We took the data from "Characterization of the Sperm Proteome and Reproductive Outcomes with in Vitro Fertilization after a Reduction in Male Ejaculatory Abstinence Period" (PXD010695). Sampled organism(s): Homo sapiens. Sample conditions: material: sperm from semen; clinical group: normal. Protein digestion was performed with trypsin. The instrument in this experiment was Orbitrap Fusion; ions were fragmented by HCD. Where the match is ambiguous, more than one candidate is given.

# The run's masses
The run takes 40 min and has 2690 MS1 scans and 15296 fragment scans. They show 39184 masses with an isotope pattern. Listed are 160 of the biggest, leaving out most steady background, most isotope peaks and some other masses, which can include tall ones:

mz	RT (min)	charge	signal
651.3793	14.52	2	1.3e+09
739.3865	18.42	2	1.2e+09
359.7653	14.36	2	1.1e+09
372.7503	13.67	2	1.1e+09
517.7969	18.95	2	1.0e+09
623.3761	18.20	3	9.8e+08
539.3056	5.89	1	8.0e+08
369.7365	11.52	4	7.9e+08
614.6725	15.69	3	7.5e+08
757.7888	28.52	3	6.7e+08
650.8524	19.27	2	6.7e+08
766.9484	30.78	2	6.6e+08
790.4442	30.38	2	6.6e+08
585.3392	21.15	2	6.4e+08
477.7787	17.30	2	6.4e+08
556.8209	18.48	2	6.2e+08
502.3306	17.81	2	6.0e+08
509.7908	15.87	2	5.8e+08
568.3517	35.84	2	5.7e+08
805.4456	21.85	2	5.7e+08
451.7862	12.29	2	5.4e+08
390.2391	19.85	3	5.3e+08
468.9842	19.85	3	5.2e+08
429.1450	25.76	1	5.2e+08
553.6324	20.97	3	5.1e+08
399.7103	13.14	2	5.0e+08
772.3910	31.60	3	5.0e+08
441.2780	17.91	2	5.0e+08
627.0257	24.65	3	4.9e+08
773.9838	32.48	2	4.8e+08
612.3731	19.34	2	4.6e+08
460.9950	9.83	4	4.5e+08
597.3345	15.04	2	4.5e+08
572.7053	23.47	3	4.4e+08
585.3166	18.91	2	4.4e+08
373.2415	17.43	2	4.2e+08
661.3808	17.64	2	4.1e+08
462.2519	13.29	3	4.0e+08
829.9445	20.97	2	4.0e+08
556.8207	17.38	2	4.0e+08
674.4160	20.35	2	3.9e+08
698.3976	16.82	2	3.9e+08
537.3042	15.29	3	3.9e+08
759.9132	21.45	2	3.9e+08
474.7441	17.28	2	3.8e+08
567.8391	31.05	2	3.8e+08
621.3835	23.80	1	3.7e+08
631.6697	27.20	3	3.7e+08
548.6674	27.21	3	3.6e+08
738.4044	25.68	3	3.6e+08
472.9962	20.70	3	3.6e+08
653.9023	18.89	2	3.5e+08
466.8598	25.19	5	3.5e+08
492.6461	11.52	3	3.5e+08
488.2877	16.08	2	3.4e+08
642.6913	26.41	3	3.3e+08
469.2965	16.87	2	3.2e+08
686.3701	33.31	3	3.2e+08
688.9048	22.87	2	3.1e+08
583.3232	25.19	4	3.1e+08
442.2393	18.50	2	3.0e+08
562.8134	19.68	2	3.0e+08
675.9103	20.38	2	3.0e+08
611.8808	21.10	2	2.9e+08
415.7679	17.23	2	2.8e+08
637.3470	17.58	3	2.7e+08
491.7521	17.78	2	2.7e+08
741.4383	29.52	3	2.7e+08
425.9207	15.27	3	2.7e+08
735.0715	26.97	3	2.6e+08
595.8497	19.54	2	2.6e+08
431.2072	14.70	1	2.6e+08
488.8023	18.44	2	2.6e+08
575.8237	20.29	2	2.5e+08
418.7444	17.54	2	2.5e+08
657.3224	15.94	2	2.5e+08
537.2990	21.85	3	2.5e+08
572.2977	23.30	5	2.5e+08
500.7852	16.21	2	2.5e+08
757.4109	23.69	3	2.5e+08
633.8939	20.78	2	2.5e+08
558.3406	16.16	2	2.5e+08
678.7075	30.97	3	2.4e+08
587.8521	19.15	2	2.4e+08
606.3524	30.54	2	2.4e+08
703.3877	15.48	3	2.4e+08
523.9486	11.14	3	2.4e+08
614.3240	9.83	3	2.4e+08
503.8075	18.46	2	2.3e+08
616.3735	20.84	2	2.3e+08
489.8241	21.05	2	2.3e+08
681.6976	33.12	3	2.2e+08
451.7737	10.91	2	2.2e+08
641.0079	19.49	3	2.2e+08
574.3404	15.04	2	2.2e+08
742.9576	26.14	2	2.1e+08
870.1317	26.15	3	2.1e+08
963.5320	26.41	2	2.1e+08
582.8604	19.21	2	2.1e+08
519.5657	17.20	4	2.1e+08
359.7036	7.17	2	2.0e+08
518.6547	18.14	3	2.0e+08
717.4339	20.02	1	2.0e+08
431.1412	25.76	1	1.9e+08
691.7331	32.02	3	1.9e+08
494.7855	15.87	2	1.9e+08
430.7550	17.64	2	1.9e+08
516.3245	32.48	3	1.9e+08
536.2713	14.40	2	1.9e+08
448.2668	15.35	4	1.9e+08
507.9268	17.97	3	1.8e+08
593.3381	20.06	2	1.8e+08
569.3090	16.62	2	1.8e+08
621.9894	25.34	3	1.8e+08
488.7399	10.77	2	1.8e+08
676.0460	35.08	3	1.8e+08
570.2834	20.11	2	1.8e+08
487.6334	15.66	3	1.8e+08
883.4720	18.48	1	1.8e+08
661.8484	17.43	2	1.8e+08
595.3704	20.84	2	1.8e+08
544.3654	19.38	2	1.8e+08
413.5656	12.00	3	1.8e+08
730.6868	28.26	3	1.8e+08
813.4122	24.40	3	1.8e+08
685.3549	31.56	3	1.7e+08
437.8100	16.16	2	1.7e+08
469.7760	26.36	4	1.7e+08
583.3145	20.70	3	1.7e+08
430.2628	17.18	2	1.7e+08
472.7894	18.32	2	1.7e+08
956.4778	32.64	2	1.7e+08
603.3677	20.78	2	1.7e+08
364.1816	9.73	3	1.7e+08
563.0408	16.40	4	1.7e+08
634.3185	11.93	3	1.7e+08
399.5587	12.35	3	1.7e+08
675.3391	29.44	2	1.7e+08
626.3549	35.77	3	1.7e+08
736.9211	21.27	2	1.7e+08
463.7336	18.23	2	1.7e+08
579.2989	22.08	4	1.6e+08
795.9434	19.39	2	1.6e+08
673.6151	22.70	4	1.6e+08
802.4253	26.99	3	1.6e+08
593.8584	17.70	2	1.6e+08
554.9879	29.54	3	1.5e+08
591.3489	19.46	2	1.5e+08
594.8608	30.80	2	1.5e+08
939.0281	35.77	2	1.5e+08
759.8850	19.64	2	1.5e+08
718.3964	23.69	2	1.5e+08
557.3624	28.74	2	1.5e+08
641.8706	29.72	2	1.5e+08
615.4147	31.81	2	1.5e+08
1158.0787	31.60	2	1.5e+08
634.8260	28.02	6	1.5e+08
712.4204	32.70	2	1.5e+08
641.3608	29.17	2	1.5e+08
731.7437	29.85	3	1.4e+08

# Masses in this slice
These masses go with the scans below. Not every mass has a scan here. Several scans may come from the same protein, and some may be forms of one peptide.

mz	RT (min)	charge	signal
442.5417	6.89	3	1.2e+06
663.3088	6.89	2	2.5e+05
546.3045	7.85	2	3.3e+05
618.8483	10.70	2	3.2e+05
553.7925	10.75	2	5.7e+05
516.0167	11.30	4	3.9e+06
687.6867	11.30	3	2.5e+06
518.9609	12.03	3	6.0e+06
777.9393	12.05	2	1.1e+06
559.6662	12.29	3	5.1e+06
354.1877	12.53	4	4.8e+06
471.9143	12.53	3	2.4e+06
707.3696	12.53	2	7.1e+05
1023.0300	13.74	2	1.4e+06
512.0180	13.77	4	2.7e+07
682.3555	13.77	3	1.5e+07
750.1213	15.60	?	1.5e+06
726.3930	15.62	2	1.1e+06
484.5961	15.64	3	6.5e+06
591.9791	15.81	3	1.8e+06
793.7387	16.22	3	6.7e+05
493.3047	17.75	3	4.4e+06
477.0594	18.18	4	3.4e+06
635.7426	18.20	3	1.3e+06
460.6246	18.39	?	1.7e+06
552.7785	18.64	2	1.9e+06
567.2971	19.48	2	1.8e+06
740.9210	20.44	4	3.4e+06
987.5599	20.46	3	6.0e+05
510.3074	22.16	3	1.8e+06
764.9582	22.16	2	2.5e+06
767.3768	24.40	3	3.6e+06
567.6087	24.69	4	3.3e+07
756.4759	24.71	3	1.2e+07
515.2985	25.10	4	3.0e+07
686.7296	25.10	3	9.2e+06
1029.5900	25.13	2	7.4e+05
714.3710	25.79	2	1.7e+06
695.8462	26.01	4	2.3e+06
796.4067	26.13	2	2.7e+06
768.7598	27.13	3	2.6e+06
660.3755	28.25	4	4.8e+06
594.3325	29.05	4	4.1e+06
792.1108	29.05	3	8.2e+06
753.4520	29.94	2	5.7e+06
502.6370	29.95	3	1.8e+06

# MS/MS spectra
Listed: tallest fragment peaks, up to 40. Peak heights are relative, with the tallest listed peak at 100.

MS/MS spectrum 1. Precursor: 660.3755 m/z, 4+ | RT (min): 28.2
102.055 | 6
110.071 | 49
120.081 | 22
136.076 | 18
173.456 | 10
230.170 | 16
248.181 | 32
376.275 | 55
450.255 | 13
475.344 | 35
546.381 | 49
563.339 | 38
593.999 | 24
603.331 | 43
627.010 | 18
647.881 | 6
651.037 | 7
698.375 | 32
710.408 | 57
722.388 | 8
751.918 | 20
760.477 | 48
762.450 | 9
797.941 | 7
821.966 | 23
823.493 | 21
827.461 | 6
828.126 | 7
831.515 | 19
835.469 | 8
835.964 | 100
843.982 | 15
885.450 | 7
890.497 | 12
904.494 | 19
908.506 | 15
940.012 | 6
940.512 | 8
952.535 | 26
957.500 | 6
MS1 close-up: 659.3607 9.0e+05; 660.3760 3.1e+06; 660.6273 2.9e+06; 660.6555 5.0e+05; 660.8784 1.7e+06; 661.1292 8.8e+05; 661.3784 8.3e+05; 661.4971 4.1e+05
Peptide call: TK(tmt)GYIFLEYASPAHAVDAVK(tmt) (about even, 50%); alternatively other (about even, 50%)
Assigned peaks: 376.275 is y1, 475.344 is y2, 546.381 is y3, 760.477 is y5, 831.515 is y6, 647.881 is y11++, 751.918 is b11++, 835.964 is b13++, 904.494 is b14++, 603.331 is b14+++, 940.012 is b15++, 627.010 is b15+++, 698.375 is b17+++, 827.461 is b13-NH3++, 102.055 is Imm-E, 110.071 is Imm-H, 120.081 is Imm-F, 136.076 is Imm-Y, 940.512 is b15++ isotope

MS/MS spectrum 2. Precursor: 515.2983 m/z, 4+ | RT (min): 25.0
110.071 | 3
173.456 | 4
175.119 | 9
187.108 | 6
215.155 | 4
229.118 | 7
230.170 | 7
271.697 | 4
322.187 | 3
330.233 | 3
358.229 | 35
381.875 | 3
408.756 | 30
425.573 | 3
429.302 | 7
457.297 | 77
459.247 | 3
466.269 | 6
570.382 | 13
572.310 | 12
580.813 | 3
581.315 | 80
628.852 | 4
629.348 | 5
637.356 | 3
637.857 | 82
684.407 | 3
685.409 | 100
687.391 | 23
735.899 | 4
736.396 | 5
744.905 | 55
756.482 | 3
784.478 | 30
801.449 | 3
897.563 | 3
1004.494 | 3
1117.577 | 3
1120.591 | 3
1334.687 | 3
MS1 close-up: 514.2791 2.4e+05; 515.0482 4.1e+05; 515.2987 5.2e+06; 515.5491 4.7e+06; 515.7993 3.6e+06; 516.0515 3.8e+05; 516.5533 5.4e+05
Peptide call: (tmt)-QVIDVLETDK(tmt)HFR (almost certain, 99%)
Assigned peaks: 175.119 is y1, 322.187 is y2, 459.247 is y3, 408.756 is y4++, 466.269 is y5++, 581.315 is y7++, 637.857 is y8++, 425.573 is y8+++, 687.391 is y9++, 744.905 is y10++, 801.449 is y11++, 358.229 is b1, 457.297 is b2, 570.382 is b3, 685.409 is b4, 784.478 is b5, 897.563 is b6, 572.310 is y7-H2O++, 628.852 is y8-H2O++, 629.348 is y8-NH3++, 735.899 is y10-H2O++, 736.396 is y10-NH3++, 330.233 is a1, 429.302 is a2, 756.482 is a5, 229.118 is int. ID, 110.071 is Imm-H, 230.170 is whole tag

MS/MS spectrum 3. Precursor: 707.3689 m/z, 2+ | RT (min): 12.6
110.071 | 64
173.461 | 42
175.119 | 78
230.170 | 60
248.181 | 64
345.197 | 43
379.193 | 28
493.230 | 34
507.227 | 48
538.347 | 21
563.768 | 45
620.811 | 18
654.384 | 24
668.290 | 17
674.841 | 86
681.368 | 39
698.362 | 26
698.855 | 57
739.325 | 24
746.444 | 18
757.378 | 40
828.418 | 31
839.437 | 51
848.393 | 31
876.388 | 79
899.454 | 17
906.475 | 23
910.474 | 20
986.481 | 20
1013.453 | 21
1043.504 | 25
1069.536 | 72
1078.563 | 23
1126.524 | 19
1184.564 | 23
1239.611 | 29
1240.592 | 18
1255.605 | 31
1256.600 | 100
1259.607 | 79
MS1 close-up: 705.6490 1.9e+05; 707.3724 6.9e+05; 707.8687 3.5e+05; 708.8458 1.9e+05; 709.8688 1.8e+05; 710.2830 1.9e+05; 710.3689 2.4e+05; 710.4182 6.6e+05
Peptide call: (tmt)-DYC(cam)AHHLIR (almost certain, 99%)
Assigned peaks: 175.119 is y1, 538.347 is y4, 746.444 is y6, 906.475 is y7, 1069.536 is y8, 345.197 is b1, 668.290 is b3, 739.325 is b4, 876.388 is b5, 1013.453 is b6, 507.227 is b6++, 1126.524 is b7, 563.768 is b7++, 1239.611 is b8, 848.393 is a5, 698.362 is prec-H2O++, 698.855 is prec-NH3++, 110.071 is Imm-H, 230.170 is whole tag

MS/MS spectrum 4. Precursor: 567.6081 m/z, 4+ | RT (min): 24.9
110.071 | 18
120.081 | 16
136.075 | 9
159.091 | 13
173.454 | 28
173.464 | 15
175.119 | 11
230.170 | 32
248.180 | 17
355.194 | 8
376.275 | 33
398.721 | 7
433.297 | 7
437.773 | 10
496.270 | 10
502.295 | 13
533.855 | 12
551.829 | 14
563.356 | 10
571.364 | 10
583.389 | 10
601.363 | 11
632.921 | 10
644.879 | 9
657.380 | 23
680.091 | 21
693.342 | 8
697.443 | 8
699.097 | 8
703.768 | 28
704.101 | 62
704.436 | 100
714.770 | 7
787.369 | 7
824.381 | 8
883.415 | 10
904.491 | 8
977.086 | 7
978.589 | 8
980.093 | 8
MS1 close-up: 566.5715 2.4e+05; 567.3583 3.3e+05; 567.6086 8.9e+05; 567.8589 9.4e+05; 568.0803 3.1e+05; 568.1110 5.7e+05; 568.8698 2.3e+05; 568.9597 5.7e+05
Peptide call: (tmt)-SK(tmt)AEEVVSFVK(tmt)K(tmt) (almost certain, 99%)
Assigned peaks: 376.275 is y1, 533.855 is y5++, 583.389 is y6++, 632.921 is y7++, 697.443 is y8++, 437.773 is b4++, 502.295 is b5++, 551.829 is b6++, 601.363 is b7++, 644.879 is b8++, 563.356 is prec-NH3++++, 120.081 is Imm-F, 230.170 is whole tag

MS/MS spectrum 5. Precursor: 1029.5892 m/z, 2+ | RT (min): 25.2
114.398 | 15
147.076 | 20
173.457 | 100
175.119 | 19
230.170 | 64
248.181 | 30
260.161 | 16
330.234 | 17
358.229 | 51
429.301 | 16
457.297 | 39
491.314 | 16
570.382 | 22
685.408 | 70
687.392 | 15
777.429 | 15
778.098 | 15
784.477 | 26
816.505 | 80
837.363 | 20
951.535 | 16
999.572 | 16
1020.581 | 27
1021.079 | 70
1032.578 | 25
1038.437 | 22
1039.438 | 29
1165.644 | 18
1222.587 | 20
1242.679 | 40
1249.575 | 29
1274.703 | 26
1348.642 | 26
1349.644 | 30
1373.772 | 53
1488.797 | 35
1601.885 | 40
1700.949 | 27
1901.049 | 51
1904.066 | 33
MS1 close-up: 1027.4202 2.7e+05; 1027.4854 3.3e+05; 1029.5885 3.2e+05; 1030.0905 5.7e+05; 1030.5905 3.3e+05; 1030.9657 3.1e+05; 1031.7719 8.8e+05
Same neutral mass as scan 2, at another charge and at about the same time. The peaks in common include scan 2's b1, b2, b3, b4, b5, y1 and y9++.
Peptide call: (tmt)-QVIDVLETDK(tmt)HFR (almost certain, 99%)
Assigned peaks: 175.119 is y1, 816.505 is y4, 1032.578 is y6, 1274.703 is y8, 1373.772 is y9, 687.392 is y9++, 1488.797 is y10, 1601.885 is y11, 1700.949 is y12, 358.229 is b1, 457.297 is b2, 570.382 is b3, 685.408 is b4, 784.477 is b5, 1242.679 is b9, 330.234 is a1, 429.301 is a2, 1020.581 is prec-H2O++, 1021.079 is prec-NH3++, 230.170 is whole tag

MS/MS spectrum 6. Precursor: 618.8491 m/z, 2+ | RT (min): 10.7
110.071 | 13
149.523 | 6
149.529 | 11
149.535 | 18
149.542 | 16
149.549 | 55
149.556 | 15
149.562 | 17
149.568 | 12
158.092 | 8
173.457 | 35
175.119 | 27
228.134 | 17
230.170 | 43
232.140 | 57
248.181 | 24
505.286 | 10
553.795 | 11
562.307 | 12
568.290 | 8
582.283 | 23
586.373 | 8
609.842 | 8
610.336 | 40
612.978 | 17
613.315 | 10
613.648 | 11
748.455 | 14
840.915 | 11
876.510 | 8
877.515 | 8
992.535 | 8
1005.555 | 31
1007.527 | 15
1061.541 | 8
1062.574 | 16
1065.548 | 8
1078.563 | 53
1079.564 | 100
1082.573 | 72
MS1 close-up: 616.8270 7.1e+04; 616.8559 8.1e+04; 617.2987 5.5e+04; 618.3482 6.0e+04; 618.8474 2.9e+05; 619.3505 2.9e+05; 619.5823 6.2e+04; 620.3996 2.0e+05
Peptide call: unknown

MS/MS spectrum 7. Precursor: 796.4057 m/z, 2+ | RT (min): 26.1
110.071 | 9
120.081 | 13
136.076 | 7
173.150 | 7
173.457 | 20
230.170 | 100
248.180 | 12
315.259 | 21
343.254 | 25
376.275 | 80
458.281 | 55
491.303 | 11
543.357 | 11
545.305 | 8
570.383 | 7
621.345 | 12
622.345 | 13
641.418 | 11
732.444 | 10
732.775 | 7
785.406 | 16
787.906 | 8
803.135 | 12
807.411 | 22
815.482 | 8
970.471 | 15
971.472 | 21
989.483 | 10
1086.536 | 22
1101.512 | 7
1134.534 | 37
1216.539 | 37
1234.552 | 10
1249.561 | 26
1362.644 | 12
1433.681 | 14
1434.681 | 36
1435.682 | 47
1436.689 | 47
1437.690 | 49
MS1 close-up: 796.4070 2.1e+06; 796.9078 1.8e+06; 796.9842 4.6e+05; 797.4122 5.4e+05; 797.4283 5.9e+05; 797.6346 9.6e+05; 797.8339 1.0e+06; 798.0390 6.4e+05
Peptide call: (tmt)-IDYGEYMDK(tmt) (almost certain, 99%)
Assigned peaks: 376.275 is y1, 491.303 is y2, 622.345 is y3, 785.406 is y4, 971.472 is y6, 1134.534 is y7, 1249.561 is y8, 343.254 is b1, 458.281 is b2, 621.345 is b3, 807.411 is b5, 970.471 is b6, 1101.512 is b7, 1216.539 is b8, 315.259 is a1, 136.076 is Imm-Y, 230.170 is whole tag

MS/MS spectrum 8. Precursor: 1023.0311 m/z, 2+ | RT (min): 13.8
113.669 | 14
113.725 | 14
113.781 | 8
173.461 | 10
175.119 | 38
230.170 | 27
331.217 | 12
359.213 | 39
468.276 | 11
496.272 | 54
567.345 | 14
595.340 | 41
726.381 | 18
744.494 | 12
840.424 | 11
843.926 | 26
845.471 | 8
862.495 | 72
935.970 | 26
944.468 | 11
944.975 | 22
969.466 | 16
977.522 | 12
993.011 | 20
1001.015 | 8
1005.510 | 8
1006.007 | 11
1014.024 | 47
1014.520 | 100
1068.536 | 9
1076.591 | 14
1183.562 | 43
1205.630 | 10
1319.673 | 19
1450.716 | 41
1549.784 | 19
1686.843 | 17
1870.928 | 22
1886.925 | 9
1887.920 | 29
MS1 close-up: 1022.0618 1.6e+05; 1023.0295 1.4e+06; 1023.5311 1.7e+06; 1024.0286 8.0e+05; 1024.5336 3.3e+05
Peptide call: (tmt)-EHVMNEVDTNK(tmt)DR (almost certain, 99%)
Assigned peaks: 175.119 is y1, 862.495 is y5, 977.522 is y6, 1076.591 is y7, 1205.630 is y8, 1319.673 is y9, 1450.716 is y10, 1549.784 is y11, 1686.843 is y12, 843.926 is y12++, 359.213 is b1, 496.272 is b2, 595.340 is b3, 726.381 is b4, 840.424 is b5, 969.466 is b6, 1068.536 is b7, 1183.562 is b8, 1870.928 is b12, 935.970 is b12++, 845.471 is y5-NH3, 331.217 is a1, 468.276 is a2, 567.345 is a3, 1014.024 is prec-H2O++, 1014.520 is prec-NH3++, 230.170 is whole tag

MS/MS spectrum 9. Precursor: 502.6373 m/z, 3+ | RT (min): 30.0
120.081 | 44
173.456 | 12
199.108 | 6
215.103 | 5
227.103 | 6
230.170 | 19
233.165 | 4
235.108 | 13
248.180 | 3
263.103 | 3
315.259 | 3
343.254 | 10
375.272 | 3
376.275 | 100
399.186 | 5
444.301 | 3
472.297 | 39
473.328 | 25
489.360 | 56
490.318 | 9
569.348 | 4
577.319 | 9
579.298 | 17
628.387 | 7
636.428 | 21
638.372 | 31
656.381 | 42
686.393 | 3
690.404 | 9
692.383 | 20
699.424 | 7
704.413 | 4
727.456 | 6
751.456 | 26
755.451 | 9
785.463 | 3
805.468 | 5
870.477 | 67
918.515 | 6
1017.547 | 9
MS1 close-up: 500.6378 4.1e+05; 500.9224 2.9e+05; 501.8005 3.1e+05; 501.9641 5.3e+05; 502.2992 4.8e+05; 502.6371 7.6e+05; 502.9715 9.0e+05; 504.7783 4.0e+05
Peptide call: (tmt)-IEPSVN(deam)FLK(tmt) (almost certain, 99%)
Assigned peaks: 376.275 is y1, 489.360 is y2, 636.428 is y3, 751.456 is y4, 343.254 is b1, 472.297 is b2, 569.348 is b3, 656.381 is b4, 755.451 is b5, 870.477 is b6, 1017.547 is b7, 638.372 is b4-H2O, 315.259 is a1, 444.301 is a2, 628.387 is a4, 727.456 is a5, 199.108 is int. EP-CO, 215.103 is int. VN(deam), 227.103 is int. EP, 235.108 is int. N(deam)F-CO, 263.103 is int. N(deam)F, 399.186 is int. PSVN(deam), 120.081 is Imm-F, 230.170 is whole tag

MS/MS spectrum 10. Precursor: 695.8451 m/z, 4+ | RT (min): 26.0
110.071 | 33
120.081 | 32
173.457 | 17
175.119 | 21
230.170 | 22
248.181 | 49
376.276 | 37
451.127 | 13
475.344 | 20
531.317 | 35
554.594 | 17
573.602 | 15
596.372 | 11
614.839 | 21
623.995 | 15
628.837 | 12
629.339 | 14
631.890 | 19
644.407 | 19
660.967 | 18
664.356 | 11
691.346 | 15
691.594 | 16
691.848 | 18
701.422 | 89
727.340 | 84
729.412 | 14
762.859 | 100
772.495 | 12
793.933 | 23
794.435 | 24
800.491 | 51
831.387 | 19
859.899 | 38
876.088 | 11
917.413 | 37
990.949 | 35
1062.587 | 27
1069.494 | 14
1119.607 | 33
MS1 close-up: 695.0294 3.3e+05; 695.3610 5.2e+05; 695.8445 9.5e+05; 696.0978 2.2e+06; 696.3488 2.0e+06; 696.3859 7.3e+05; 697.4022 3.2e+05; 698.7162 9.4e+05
Peptide call: unknown

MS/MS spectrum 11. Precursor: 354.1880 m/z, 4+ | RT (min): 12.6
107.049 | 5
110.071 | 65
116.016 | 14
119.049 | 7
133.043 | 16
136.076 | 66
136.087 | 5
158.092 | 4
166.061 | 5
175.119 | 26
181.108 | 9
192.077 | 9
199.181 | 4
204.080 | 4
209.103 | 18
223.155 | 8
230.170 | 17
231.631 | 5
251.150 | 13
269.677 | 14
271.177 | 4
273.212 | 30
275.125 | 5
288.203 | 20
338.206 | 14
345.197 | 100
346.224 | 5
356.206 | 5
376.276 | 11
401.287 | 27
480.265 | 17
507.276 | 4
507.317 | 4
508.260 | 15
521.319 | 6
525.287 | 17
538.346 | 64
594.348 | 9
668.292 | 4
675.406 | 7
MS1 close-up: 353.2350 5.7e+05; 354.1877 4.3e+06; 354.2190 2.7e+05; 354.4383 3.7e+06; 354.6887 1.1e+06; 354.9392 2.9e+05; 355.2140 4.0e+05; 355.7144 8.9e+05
The same neutral mass as scan 3, in a different charge state and at about the same time. The peaks in common include scan 3's b1, b3, y1 and y4.
Peptide call: (tmt)-DYC(cam)AHHLIR (almost certain, 99%)
Assigned peaks: 175.119 is y1, 288.203 is y2, 401.287 is y3, 538.346 is y4, 269.677 is y4++, 675.406 is y5, 338.206 is y5++, 345.197 is b1, 508.260 is b2, 668.292 is b3, 158.092 is y1-NH3, 271.177 is y2-NH3, 521.319 is y4-NH3, 480.265 is a2, 181.108 is int. AH-CO, 209.103 is int. AH, 223.155 is int. HL-CO, 251.150 is int. HL, 275.125 is int. HH, 110.071 is Imm-H, 133.043 is Imm-C(cam), 136.076 is Imm-Y, 230.170 is whole tag

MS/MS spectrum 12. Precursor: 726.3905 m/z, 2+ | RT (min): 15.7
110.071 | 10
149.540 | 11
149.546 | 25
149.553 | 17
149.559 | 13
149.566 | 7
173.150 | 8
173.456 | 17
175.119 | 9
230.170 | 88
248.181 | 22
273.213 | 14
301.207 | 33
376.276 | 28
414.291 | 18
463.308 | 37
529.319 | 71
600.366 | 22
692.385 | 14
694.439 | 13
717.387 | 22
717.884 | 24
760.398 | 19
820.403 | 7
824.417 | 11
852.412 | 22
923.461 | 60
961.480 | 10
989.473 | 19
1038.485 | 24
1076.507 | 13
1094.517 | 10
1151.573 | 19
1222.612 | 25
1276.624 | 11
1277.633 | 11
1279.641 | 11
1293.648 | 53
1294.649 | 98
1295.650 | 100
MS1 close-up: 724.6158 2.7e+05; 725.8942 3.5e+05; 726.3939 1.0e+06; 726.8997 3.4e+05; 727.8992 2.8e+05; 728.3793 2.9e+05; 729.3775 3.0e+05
Peptide call: (tmt)-ALDYC(cam)HSK(tmt) (almost certain, 99%)
Assigned peaks: 376.276 is y1, 463.308 is y2, 600.366 is y3, 760.398 is y4, 923.461 is y5, 1038.485 is y6, 1151.573 is y7, 301.207 is b1, 414.291 is b2, 529.319 is b3, 692.385 is b4, 852.412 is b5, 989.473 is b6, 1076.507 is b7, 273.213 is a1, 824.417 is a5, 961.480 is a6, 717.387 is prec-H2O++, 110.071 is Imm-H, 230.170 is whole tag, 717.884 is prec-H2O++ isotope

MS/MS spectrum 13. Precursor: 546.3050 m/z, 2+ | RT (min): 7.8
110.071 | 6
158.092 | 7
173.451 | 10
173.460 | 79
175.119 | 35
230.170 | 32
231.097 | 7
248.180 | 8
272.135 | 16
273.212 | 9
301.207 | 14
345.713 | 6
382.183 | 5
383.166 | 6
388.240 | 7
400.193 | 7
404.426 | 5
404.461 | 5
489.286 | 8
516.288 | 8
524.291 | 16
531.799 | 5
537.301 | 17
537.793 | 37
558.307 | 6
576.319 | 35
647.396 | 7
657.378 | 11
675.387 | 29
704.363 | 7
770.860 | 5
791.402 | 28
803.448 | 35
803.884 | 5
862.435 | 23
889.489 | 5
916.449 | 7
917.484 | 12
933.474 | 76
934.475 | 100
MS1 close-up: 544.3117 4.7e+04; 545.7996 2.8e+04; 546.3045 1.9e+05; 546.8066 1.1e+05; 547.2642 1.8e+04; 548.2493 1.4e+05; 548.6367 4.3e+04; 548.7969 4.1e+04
Peptide call: (tmt)-ASTSVQNR (almost certain, 99%)
Assigned peaks: 175.119 is y1, 516.288 is y4, 704.363 is y6, 791.402 is y7, 301.207 is b1, 388.240 is b2, 489.286 is b3, 576.319 is b4, 675.387 is b5, 803.448 is b6, 917.484 is b7, 158.092 is y1-NH3, 272.135 is y2-NH3, 400.193 is y3-NH3, 558.307 is b4-H2O, 657.378 is b5-H2O, 273.212 is a1, 647.396 is a5, 889.489 is a7, 537.301 is prec-H2O++, 537.793 is prec-NH3++, 230.170 is whole tag

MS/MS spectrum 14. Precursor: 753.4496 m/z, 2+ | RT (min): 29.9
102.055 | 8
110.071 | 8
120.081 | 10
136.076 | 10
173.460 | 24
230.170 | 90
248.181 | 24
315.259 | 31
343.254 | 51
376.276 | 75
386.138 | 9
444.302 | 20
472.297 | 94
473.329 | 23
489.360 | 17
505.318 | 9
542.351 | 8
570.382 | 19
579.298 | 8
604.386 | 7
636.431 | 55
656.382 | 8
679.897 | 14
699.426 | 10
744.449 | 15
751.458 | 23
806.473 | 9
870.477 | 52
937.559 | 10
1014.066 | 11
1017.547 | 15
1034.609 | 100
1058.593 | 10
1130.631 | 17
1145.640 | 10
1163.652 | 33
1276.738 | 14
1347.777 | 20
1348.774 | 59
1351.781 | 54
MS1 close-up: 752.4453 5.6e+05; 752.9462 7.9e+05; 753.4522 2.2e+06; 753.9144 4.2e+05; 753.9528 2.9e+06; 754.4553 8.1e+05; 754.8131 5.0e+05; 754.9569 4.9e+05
Same neutral mass as scan 9, in a different charge state and at about the same time. Shared peaks include that scan's b2, b4, b6, b7, y1, y2, y3 and y4.
Peptide call: (tmt)-IEPSVN(deam)FLK(tmt) (almost certain, 99%)
Assigned peaks: 376.276 is y1, 489.360 is y2, 636.431 is y3, 751.458 is y4, 937.559 is y6, 1034.609 is y7, 1163.652 is y8, 343.254 is b1, 472.297 is b2, 656.382 is b4, 870.477 is b6, 1017.547 is b7, 1130.631 is b8, 1145.640 is y8-H2O, 315.259 is a1, 444.302 is a2, 744.449 is prec-H2O++, 102.055 is Imm-E, 120.081 is Imm-F, 230.170 is whole tag

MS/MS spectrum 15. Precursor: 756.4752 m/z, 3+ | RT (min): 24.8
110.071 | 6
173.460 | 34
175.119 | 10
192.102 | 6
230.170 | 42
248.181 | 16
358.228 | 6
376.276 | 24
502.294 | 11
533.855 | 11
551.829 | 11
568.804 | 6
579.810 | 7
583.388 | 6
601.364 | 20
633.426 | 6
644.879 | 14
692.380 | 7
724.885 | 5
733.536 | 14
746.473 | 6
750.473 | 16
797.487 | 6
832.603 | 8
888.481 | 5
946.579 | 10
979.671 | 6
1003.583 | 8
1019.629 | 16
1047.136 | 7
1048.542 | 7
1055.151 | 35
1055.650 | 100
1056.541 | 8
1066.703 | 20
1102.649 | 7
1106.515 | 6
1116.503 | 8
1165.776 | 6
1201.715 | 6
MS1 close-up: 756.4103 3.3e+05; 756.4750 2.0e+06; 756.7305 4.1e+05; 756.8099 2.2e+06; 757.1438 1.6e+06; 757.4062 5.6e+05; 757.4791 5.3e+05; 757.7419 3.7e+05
Same neutral mass as scan 4, in a different charge state and at about the same time. Recurring here: that scan's b5++, b6++, b7++, b8++, y1, y5++ and y6++.
Peptide call: (tmt)-SK(tmt)AEEVVSFVK(tmt)K(tmt) (almost certain, 99%)
Assigned peaks: 376.276 is y1, 733.536 is y2, 832.603 is y3, 979.671 is y4, 1066.703 is y5, 533.855 is y5++, 1165.776 is y6, 583.388 is y6++, 797.487 is y10++, 1003.583 is b5, 502.294 is b5++, 1102.649 is b6, 551.829 is b6++, 1201.715 is b7, 601.364 is b7++, 644.879 is b8++, 946.579 is b11++, 750.473 is prec-H2O+++, 230.170 is whole tag

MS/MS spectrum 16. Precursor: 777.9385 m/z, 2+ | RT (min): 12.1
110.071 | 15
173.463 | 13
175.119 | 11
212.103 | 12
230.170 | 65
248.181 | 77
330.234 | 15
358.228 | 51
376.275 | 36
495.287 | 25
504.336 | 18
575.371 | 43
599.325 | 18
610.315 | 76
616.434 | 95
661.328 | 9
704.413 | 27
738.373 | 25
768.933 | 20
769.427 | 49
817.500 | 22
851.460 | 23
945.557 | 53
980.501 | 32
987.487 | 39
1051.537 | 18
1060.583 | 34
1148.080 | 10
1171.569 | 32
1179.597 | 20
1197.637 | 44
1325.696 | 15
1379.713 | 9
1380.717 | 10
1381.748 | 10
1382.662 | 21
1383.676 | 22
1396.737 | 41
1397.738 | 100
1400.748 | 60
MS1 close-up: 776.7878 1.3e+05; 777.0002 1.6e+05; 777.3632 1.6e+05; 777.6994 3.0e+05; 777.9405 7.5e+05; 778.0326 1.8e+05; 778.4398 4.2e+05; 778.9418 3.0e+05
Peptide call: (tmt)-QHDQLEAQK(tmt) (almost certain, 99%)
Assigned peaks: 376.275 is y1, 504.336 is y2, 575.371 is y3, 704.413 is y4, 817.500 is y5, 945.557 is y6, 1060.583 is y7, 1197.637 is y8, 599.325 is y8++, 358.228 is b1, 495.287 is b2, 610.315 is b3, 738.373 is b4, 851.460 is b5, 980.501 is b6, 1051.537 is b7, 1179.597 is b8, 330.234 is a1, 768.933 is prec-H2O++, 769.427 is prec-NH3++, 110.071 is Imm-H, 230.170 is whole tag

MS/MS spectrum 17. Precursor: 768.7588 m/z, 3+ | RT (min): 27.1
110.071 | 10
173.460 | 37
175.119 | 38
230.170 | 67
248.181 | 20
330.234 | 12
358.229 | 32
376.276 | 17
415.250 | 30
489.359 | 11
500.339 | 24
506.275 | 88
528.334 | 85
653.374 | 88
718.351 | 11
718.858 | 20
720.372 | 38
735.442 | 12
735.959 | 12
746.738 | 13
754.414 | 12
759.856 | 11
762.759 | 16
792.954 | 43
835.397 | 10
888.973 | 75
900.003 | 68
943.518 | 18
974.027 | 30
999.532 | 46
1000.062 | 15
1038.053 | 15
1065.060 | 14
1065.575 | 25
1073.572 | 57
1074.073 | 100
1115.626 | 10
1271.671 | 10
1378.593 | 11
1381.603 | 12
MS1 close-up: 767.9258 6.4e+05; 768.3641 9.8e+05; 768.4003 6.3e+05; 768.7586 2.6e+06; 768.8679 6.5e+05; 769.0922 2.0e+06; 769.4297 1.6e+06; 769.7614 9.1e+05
Peptide call: (tmt)-QGLPATSDIK(tmt)DVDSLMR (almost certain, 99%)
Assigned peaks: 175.119 is y1, 506.275 is y4, 720.372 is y6, 835.397 is y7, 653.374 is y9++, 888.973 is y14++, 974.027 is y16++, 358.229 is b1, 415.250 is b2, 528.334 is b3, 999.532 is b8, 735.442 is b10++, 792.954 is b11++, 900.003 is b13++, 943.518 is b14++, 1000.062 is b15++, 1065.575 is b16++, 330.234 is a1, 500.339 is a3, 762.759 is prec-H2O+++, 230.170 is whole tag

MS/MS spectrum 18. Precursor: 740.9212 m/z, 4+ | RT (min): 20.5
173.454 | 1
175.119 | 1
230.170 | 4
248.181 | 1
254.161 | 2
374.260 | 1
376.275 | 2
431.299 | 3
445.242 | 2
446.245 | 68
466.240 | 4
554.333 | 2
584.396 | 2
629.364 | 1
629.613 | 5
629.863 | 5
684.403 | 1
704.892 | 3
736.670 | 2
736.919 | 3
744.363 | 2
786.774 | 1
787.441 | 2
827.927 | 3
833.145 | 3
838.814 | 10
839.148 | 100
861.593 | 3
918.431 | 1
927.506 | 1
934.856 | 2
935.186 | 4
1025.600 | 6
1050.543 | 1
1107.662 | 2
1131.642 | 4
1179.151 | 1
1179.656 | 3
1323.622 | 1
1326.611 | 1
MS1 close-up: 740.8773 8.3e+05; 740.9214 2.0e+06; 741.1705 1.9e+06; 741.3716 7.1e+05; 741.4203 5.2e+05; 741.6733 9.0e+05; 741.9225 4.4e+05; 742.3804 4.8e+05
Peptide call: (tmt)-TDPRPDAATIK(tmt)NDMDK(tmt)QK(tmt) (highly likely, 90%)
Assigned peaks: 376.275 is y1, 861.593 is y3, 431.299 is y3++, 1107.662 is y5, 554.333 is y5++, 1025.600 is y12++, 1131.642 is y14++, 839.148 is y16+++, 629.613 is y16++++, 446.245 is b2, 927.506 is b13++, 1050.543 is b15++, 736.670 is prec-NH3++++, 254.161 is int. PR, 466.240 is int. DPRP, 230.170 is whole tag, 629.863 is y16++++ isotope, 736.919 is prec-NH3++++ isotope

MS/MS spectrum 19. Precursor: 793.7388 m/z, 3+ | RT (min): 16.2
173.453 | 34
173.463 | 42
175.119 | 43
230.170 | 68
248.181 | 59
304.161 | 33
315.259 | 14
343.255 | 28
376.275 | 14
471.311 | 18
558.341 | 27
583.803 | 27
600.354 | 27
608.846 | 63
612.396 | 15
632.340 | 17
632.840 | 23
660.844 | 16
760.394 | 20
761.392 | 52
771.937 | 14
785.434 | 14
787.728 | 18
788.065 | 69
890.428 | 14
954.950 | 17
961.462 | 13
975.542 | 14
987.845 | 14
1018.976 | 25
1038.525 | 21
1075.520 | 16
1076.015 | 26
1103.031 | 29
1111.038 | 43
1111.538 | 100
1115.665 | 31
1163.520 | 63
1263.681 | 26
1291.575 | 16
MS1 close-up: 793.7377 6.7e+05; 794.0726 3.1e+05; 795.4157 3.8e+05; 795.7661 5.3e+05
Peptide call: (tmt)-LQEC(cam)SNSDQLQGK(tmt)EER (almost certain, 99%)
Assigned peaks: 175.119 is y1, 304.161 is y2, 975.542 is y6, 608.846 is y8++, 890.428 is y13++, 954.950 is y14++, 1018.976 is y15++, 343.255 is b1, 471.311 is b2, 600.354 is b3, 961.462 is b6, 1163.520 is b8, 1291.575 is b9, 1038.525 is b14++, 315.259 is a1, 787.728 is prec-H2O+++, 788.065 is prec-NH3+++, 230.170 is whole tag

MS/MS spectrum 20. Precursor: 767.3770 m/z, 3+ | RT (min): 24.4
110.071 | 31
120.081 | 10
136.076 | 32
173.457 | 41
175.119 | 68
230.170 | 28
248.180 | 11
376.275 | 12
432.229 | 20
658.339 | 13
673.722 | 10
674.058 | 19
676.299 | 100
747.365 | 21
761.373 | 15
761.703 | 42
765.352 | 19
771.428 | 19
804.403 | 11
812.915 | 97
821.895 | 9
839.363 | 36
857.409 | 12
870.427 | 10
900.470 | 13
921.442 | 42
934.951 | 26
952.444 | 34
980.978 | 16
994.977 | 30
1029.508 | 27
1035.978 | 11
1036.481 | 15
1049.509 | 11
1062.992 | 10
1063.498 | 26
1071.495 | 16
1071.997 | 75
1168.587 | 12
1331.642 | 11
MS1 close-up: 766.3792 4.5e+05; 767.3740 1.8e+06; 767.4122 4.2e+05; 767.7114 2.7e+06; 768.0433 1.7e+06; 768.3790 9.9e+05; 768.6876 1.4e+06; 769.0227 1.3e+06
Peptide call: (tmt)-SDEDYLYREELAQFHR (almost certain, 99%)
Assigned peaks: 175.119 is y1, 658.339 is y5, 771.428 is y6, 900.470 is y7, 1029.508 is y8, 812.915 is y12++, 870.427 is y13++, 934.951 is y14++, 432.229 is b2, 676.299 is b4, 839.363 is b5, 952.444 is b6, 765.352 is b10++, 821.895 is b11++, 857.409 is b12++, 921.442 is b13++, 994.977 is b14++, 1063.498 is b15++, 1168.587 is y9-NH3, 1331.642 is y10-NH3, 804.403 is y12-NH3++, 761.373 is prec-H2O+++, 761.703 is prec-NH3+++, 110.071 is Imm-H, 120.081 is Imm-F, 136.076 is Imm-Y, 230.170 is whole tag

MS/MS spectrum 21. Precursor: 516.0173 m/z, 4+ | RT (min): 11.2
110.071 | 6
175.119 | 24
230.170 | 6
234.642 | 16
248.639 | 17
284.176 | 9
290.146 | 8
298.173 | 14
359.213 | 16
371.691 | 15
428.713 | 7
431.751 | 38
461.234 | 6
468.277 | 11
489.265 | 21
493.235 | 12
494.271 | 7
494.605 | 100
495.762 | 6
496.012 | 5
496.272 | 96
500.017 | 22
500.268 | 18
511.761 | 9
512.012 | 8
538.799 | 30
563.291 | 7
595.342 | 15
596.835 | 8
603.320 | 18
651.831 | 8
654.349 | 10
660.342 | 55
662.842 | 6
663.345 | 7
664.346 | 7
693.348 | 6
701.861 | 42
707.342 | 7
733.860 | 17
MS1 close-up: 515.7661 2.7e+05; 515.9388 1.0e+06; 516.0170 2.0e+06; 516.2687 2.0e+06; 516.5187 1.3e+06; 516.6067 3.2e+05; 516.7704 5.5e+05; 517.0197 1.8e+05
Against scan 8, this peptide measures about 15.99 Da heavier. The peaks in common include scan 8's b1, b2, b3 and y1.
Peptide call: (tmt)-EHVM(ox)NEVDTNK(tmt)DR (almost certain, 99%)
Assigned peaks: 175.119 is y1, 290.146 is y2, 431.751 is y5++, 489.265 is y6++, 538.799 is y7++, 603.320 is y8++, 660.342 is y9++, 733.860 is y10++, 359.213 is b1, 496.272 is b2, 248.639 is b2++, 595.342 is b3, 298.173 is b3++, 371.691 is b4++, 428.713 is b5++, 493.235 is b6++, 651.831 is y9-NH3++, 701.861 is y10-CH4SO++, 468.277 is a2, 500.017 is prec-CH4SO++++, 511.761 is prec-NH3++++, 110.071 is Imm-H, 230.170 is whole tag, 500.268 is prec-CH4SO++++ isotope, 512.012 is prec-NH3++++ isotope

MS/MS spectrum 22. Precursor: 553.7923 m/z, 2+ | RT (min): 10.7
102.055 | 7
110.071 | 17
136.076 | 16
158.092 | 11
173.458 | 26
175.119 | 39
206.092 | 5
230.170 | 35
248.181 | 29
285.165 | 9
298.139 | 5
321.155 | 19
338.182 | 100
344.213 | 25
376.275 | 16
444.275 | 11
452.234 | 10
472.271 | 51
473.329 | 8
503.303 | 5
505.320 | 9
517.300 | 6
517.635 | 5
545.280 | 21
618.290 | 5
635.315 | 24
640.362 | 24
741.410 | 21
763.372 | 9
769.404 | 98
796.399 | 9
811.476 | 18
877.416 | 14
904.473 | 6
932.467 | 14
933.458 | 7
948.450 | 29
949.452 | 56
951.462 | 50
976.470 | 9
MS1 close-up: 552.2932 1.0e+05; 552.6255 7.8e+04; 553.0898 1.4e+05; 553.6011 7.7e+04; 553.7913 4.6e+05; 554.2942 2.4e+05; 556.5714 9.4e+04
Peptide call: (tmt)-NQPAEYR (almost certain, 98%)
Assigned peaks: 175.119 is y1, 338.182 is y2, 635.315 is y5, 763.372 is y6, 344.213 is b1, 472.271 is b2, 640.362 is b4, 769.404 is b5, 932.467 is b6, 158.092 is y1-NH3, 321.155 is y2-NH3, 618.290 is y5-NH3, 444.275 is a2, 741.410 is a5, 904.473 is a6, 545.280 is prec-NH3++, 298.139 is int. PAE, 102.055 is Imm-E, 136.076 is Imm-Y, 230.170 is whole tag

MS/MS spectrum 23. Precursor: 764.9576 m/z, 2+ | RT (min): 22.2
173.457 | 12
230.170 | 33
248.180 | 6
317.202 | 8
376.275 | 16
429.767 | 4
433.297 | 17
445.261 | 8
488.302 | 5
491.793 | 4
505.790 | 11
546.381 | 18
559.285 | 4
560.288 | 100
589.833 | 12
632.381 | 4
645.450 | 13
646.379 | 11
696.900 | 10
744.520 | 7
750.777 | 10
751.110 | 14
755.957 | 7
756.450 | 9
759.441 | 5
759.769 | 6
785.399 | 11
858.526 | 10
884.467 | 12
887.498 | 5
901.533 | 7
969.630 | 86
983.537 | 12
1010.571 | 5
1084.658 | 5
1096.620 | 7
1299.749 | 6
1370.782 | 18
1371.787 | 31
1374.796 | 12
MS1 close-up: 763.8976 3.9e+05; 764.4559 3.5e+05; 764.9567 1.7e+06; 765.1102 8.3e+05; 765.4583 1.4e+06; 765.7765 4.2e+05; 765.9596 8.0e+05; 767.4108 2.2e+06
Peptide call: (tmt)-SQDPGAVVLGK(tmt) (almost certain, 99%)
Assigned peaks: 376.275 is y1, 433.297 is y2, 546.381 is y3, 645.450 is y4, 744.520 is y5, 969.630 is y8, 1084.658 is y9, 317.202 is b1, 445.261 is b2, 560.288 is b3, 785.399 is b6, 884.467 is b7, 983.537 is b8, 1096.620 is b9, 755.957 is prec-H2O++, 756.450 is prec-NH3++, 230.170 is whole tag

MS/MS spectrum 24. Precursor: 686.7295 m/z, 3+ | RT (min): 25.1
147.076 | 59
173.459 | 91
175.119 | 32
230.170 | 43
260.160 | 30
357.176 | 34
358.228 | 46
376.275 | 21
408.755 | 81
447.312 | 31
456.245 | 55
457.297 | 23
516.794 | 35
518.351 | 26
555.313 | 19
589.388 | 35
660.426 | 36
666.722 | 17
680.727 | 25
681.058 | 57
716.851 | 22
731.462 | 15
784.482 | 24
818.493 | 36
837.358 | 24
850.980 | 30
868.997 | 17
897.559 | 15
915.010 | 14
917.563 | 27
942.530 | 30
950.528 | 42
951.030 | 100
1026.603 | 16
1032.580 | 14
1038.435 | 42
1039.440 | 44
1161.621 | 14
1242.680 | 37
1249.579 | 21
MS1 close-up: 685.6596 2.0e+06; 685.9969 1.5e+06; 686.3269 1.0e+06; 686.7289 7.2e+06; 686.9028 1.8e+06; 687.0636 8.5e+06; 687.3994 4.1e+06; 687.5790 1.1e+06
Same neutral mass as scan 2, in a different charge state and at about the same time. The peaks in common include scan 2's b1, b2, b5, b6, y1 and y4++.
Peptide call: (tmt)-QVIDVLETDK(tmt)HFR (almost certain, 99%)
Assigned peaks: 175.119 is y1, 408.755 is y4++, 1032.580 is y6, 516.794 is y6++, 1161.621 is y7, 850.980 is y12++, 358.228 is b1, 457.297 is b2, 784.482 is b5, 897.559 is b6, 1026.603 is b7, 1242.680 is b9, 868.997 is b11++, 942.530 is b12++, 680.727 is prec-H2O+++, 681.058 is prec-NH3+++, 230.170 is whole tag

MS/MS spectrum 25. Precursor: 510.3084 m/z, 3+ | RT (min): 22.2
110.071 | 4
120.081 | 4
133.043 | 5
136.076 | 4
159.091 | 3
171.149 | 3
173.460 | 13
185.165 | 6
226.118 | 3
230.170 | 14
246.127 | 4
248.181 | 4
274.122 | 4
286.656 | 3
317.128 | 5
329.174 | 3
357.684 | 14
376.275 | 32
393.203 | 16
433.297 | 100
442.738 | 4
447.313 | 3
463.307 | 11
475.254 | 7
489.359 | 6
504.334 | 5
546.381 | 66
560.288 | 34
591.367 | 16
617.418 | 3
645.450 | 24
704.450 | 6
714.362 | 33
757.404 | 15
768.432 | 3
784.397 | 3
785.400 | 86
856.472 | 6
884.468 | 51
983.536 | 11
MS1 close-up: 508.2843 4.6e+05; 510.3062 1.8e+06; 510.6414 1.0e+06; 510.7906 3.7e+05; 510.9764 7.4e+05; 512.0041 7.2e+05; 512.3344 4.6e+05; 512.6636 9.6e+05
Same neutral mass as scan 23, at another charge and at about the same time. Shared peaks include that scan's b3, b6, b7, b8, y1, y2, y3 and y4.
Peptide call: (tmt)-SQDPGAVVLGK(tmt) (almost certain, 99%)
Assigned peaks: 376.275 is y1, 433.297 is y2, 546.381 is y3, 645.450 is y4, 560.288 is b3, 714.362 is b5, 785.400 is b6, 884.468 is b7, 983.536 is b8, 757.404 is a6, 856.472 is a7, 226.118 is int. PGA, 230.170 is whole tag

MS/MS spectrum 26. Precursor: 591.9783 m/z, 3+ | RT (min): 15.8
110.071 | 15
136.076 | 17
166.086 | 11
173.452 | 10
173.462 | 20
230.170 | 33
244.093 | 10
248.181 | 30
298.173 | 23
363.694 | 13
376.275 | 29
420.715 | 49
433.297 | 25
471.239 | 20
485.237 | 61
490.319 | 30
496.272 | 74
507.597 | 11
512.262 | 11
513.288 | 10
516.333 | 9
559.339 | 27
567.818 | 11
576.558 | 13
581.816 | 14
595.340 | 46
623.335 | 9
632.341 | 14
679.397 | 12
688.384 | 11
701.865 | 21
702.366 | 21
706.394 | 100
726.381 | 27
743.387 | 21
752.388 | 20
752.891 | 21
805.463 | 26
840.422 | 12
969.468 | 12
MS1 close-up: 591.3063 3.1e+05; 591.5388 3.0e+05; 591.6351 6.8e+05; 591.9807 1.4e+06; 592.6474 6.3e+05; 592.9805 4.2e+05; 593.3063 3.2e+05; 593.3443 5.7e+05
Relative to scan 8, the neutral mass is about 271.13 Da lighter. The peaks in common include scan 8's b2, b3, b4, b5 and b6. Shifted by that mass: scan 8's y6 to 706.394 (y4 here), y7 to 805.463 (y5 here).
Peptide call: (tmt)-EHVMNEVDTNK(tmt) (almost certain, 99%)
Assigned peaks: 376.275 is y1, 490.319 is y2, 706.394 is y4, 805.463 is y5, 496.272 is b2, 595.340 is b3, 298.173 is b3++, 726.381 is b4, 363.694 is b4++, 840.422 is b5, 420.715 is b5++, 969.468 is b6, 485.237 is b6++, 688.384 is y4-H2O, 244.093 is int. NE, 110.071 is Imm-H, 230.170 is whole tag

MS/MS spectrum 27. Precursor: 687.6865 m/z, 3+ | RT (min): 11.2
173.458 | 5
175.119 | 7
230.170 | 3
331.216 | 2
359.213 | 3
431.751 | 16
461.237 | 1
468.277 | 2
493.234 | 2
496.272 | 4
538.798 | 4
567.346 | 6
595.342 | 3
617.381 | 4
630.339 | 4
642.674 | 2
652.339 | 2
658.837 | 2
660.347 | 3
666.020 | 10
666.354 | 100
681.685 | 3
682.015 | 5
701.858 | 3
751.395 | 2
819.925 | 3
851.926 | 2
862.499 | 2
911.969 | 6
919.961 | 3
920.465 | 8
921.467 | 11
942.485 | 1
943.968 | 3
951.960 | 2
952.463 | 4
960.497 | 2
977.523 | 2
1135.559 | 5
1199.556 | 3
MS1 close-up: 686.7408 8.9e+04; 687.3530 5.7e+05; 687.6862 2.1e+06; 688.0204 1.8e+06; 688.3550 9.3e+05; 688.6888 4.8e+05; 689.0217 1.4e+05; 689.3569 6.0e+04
The same neutral mass as scan 21, at another charge and at about the same time. Shared peaks include scan 21's b1, b2, b3, b6++, y1, y5++, y7++ and y9++.
Peptide call: (tmt)-EHVM(ox)NEVDTNK(tmt)DR (almost certain, 99%)
Assigned peaks: 175.119 is y1, 862.499 is y5, 431.751 is y5++, 977.523 is y6, 538.798 is y7++, 660.347 is y9++, 851.926 is y12++, 359.213 is b1, 496.272 is b2, 595.342 is b3, 493.234 is b6++, 1199.556 is b8, 943.968 is b12++, 960.497 is y6-NH3, 819.925 is y12-CH4SO++, 921.467 is b6-CH4SO, 1135.559 is b8-CH4SO, 331.216 is a1, 468.277 is a2, 567.346 is a3, 666.354 is prec-CH4SO+++, 681.685 is prec-H2O+++, 682.015 is prec-NH3+++, 230.170 is whole tag

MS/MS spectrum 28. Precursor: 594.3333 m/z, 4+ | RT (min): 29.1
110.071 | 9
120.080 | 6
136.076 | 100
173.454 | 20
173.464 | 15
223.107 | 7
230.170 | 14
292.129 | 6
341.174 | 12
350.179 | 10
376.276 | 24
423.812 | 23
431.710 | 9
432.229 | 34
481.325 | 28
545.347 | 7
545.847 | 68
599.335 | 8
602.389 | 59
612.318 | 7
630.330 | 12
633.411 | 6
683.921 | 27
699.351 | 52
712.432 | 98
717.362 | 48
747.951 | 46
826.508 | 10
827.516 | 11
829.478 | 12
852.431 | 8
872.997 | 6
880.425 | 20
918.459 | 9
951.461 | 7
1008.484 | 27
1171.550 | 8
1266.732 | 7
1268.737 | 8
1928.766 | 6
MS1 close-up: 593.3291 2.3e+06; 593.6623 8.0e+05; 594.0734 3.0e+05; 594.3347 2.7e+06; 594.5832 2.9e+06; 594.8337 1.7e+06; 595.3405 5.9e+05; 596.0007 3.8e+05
Peptide call: (tmt)-SDPTSYAGYIEDLK(tmt)K(tmt) (almost certain, 99%)
Assigned peaks: 376.276 is y1, 423.812 is y3++, 481.325 is y4++, 545.847 is y5++, 602.389 is y6++, 683.921 is y7++, 712.432 is y8++, 747.951 is y9++, 829.478 is y10++, 872.997 is y11++, 432.229 is b2, 630.330 is b4, 717.362 is b5, 880.425 is b6, 951.461 is b7, 1008.484 is b8, 1171.550 is b9, 612.318 is b4-H2O, 699.351 is b5-H2O, 852.431 is a6, 292.129 is int. YAG, 136.076 is Imm-Y, 230.170 is whole tag

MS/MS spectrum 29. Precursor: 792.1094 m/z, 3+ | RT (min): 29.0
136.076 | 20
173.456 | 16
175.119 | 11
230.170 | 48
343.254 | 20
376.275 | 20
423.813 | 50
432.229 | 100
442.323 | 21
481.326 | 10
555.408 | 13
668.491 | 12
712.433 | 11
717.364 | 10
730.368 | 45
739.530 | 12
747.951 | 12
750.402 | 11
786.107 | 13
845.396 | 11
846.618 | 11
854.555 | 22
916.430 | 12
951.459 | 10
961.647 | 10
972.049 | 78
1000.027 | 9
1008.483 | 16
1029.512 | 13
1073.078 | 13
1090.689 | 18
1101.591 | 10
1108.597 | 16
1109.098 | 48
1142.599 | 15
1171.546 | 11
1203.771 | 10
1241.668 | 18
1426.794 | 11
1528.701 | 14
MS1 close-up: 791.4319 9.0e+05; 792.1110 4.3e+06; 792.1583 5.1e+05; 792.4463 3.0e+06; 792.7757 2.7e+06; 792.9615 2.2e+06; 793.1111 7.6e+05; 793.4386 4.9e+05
Same neutral mass as scan 28, in a different charge state and at about the same time. The peaks in common include that scan's b7, b8, b9, y1, y3++, y4++, y8++ and y9++.
Peptide call: (tmt)-SDPTSYAGYIEDLK(tmt)K(tmt) (almost certain, 99%)
Assigned peaks: 376.275 is y1, 846.618 is y3, 423.813 is y3++, 961.647 is y4, 481.326 is y4++, 1090.689 is y5, 1203.771 is y6, 712.433 is y8++, 747.951 is y9++, 972.049 is y13++, 432.229 is b2, 717.364 is b5, 951.459 is b7, 1008.483 is b8, 1171.546 is b9, 1528.701 is b12, 1000.027 is b14++, 786.107 is prec-H2O+++, 136.076 is Imm-Y, 230.170 is whole tag

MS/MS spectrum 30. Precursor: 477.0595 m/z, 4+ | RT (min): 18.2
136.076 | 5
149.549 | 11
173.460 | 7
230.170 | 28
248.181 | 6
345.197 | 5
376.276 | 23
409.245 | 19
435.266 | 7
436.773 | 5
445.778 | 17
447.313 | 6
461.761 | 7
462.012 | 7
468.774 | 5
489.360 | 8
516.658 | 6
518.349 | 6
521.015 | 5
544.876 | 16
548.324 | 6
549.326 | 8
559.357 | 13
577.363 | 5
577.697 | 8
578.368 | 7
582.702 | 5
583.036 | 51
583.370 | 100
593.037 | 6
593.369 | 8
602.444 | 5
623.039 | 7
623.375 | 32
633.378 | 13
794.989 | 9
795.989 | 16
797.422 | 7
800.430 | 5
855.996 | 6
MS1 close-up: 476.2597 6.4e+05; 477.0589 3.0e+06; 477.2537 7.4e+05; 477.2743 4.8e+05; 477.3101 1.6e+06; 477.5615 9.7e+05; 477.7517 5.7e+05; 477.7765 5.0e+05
Peptide call: (tmt)-DK(tmt)DK(tmt)ELLK(tmt) (almost certain, 99%)
Assigned peaks: 376.276 is y1, 489.360 is y2, 602.444 is y3, 544.876 is y5++, 521.015 is y7+++, 345.197 is b1, 409.245 is b3++, 435.266 is b5+++, 230.170 is whole tag

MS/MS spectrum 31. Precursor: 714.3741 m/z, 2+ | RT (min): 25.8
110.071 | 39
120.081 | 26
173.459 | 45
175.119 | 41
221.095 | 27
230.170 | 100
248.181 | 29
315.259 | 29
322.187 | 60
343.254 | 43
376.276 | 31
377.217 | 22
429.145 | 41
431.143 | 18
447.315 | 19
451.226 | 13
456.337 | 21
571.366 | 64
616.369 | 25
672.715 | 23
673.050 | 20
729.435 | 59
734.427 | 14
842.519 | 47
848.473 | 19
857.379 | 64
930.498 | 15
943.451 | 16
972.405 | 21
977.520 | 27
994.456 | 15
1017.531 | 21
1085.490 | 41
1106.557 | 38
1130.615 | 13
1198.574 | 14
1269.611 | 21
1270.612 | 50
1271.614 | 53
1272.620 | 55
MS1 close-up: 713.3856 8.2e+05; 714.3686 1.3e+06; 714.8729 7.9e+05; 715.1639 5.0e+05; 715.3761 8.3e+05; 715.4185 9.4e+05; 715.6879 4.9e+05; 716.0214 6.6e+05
Peptide call: (tmt)-IIDYNEEFR (almost certain, 99%)
Assigned peaks: 175.119 is y1, 322.187 is y2, 451.226 is y3, 857.379 is y6, 972.405 is y7, 1085.490 is y8, 343.254 is b1, 456.337 is b2, 571.366 is b3, 734.427 is b4, 848.473 is b5, 977.520 is b6, 1106.557 is b7, 315.259 is a1, 120.081 is Imm-F, 230.170 is whole tag

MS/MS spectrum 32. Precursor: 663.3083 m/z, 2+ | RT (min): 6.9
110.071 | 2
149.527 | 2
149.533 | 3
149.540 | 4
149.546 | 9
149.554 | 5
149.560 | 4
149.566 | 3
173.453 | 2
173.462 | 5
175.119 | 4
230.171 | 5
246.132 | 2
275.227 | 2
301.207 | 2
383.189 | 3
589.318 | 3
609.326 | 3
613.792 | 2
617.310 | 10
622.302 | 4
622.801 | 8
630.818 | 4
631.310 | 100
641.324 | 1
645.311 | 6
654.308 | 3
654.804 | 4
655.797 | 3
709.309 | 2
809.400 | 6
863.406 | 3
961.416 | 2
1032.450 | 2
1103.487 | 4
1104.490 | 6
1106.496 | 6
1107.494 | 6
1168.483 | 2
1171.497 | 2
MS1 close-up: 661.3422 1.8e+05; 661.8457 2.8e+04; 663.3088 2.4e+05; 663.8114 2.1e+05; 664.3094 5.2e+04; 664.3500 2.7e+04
Peptide call: (tmt)-ASNDM(ox)YHSR (highly likely, 90%)
Assigned peaks: 175.119 is y1, 709.309 is y5, 301.207 is b1, 617.310 is b4, 645.311 is y5-CH4SO, 961.416 is y8-CH4SO, 863.406 is b6-CH4SO, 589.318 is a4, 631.310 is prec-CH4SO++, 654.308 is prec-H2O++, 654.804 is prec-NH3++, 110.071 is Imm-H, 230.171 is whole tag

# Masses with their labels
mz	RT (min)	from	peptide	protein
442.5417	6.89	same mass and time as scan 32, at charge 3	(tmt)-ASNDM(ox)YHSR	CST3
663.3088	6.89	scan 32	(tmt)-ASNDM(ox)YHSR	CST3
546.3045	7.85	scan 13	(tmt)-ASTSVQNR	ATP8A1
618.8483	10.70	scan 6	unlabelled	-
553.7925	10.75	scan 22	(tmt)-NQPAEYR	DYNC2H1
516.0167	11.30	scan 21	(tmt)-EHVM(ox)NEVDTNK(tmt)DR	NUCB2
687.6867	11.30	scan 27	(tmt)-EHVM(ox)NEVDTNK(tmt)DR	NUCB2
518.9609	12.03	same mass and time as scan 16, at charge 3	(tmt)-QHDQLEAQK(tmt)	NUCB2
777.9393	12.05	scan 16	(tmt)-QHDQLEAQK(tmt)	NUCB2
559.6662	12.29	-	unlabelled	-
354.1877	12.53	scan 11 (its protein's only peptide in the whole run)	(tmt)-DYC(cam)AHHLIR	NDUFB7 (rests on one peptide)
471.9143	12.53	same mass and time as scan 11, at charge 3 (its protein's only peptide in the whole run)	(tmt)-DYC(cam)AHHLIR	NDUFB7 (rests on one peptide)
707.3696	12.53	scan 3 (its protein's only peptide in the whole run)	(tmt)-DYC(cam)AHHLIR	NDUFB7 (rests on one peptide)
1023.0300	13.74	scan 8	(tmt)-EHVMNEVDTNK(tmt)DR	NUCB2
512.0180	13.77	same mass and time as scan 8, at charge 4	(tmt)-EHVMNEVDTNK(tmt)DR	NUCB2
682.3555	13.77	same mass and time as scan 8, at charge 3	(tmt)-EHVMNEVDTNK(tmt)DR	NUCB2
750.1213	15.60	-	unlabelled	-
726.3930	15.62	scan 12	(tmt)-ALDYC(cam)HSK(tmt)	CSNK2A2
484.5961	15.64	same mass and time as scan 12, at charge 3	(tmt)-ALDYC(cam)HSK(tmt)	CSNK2A2
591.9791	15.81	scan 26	(tmt)-EHVMNEVDTNK(tmt)	NUCB2
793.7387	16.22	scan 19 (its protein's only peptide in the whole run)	(tmt)-LQEC(cam)SNSDQLQGK(tmt)EER	DNAAF2 (rests on one peptide)
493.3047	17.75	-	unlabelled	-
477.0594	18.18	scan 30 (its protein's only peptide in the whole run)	(tmt)-DK(tmt)DK(tmt)ELLK(tmt)	UBLCP1 (rests on one peptide)
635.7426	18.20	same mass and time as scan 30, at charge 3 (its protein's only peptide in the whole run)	(tmt)-DK(tmt)DK(tmt)ELLK(tmt)	UBLCP1 (rests on one peptide)
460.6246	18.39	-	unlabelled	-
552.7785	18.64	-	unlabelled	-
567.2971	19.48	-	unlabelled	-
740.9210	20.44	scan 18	(tmt)-TDPRPDAATIK(tmt)NDMDK(tmt)QK(tmt)	TPP2
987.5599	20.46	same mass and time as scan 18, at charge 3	(tmt)-TDPRPDAATIK(tmt)NDMDK(tmt)QK(tmt)	TPP2
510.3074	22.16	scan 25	(tmt)-SQDPGAVVLGK(tmt)	ATP8A1
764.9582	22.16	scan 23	(tmt)-SQDPGAVVLGK(tmt)	ATP8A1
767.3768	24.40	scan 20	(tmt)-SDEDYLYREELAQFHR	POR
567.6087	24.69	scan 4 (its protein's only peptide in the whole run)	(tmt)-SK(tmt)AEEVVSFVK(tmt)K(tmt)	FUNDC2 (rests on one peptide)
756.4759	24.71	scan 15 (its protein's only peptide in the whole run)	(tmt)-SK(tmt)AEEVVSFVK(tmt)K(tmt)	FUNDC2 (rests on one peptide)
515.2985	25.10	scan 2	(tmt)-QVIDVLETDK(tmt)HFR	NUCB2
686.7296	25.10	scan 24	(tmt)-QVIDVLETDK(tmt)HFR	NUCB2
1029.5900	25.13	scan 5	(tmt)-QVIDVLETDK(tmt)HFR	NUCB2
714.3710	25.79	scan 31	(tmt)-IIDYNEEFR	DYNC2H1
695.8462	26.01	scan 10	unlabelled	-
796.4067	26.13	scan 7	(tmt)-IDYGEYMDK(tmt)	SSBP1
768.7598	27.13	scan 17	(tmt)-QGLPATSDIK(tmt)DVDSLMR	ATP8A1
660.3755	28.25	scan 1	TK(tmt)GYIFLEYASPAHAVDAVK(tmt) (uncertain)	EIF3B, if the peptide is right
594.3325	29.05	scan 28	(tmt)-SDPTSYAGYIEDLK(tmt)K(tmt)	ATP1B3
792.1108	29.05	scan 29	(tmt)-SDPTSYAGYIEDLK(tmt)K(tmt)	ATP1B3
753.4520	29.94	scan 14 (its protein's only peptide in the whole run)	(tmt)-IEPSVN(deam)FLK(tmt)	LMAN2 (rests on one peptide)
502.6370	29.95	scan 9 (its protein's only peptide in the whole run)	(tmt)-IEPSVN(deam)FLK(tmt)	LMAN2 (rests on one peptide)

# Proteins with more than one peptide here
- Scans 2, 5, 8, 16, 21, 24, 26 and 27: 4 peptides of Nucleobindin-2 (NUCB2, P80303). These scans cover residues 60-72, 299-311 and 378-386 of its 420 residues.
- Scans 13, 17, 23 and 25: 3 peptides of Phospholipid-transporting ATPase IA (ATP8A1, Q9Y2Q0). These scans cover residues 198-214, 629-636 and 1091-1101 of its 1164 residues.
- Scans 22 and 31: 2 peptides of Cytoplasmic dynein 2 heavy chain 1 (DYNC2H1, Q8NCM8). These scans cover residues 2132-2138 and 3359-3367 of its 4307 residues.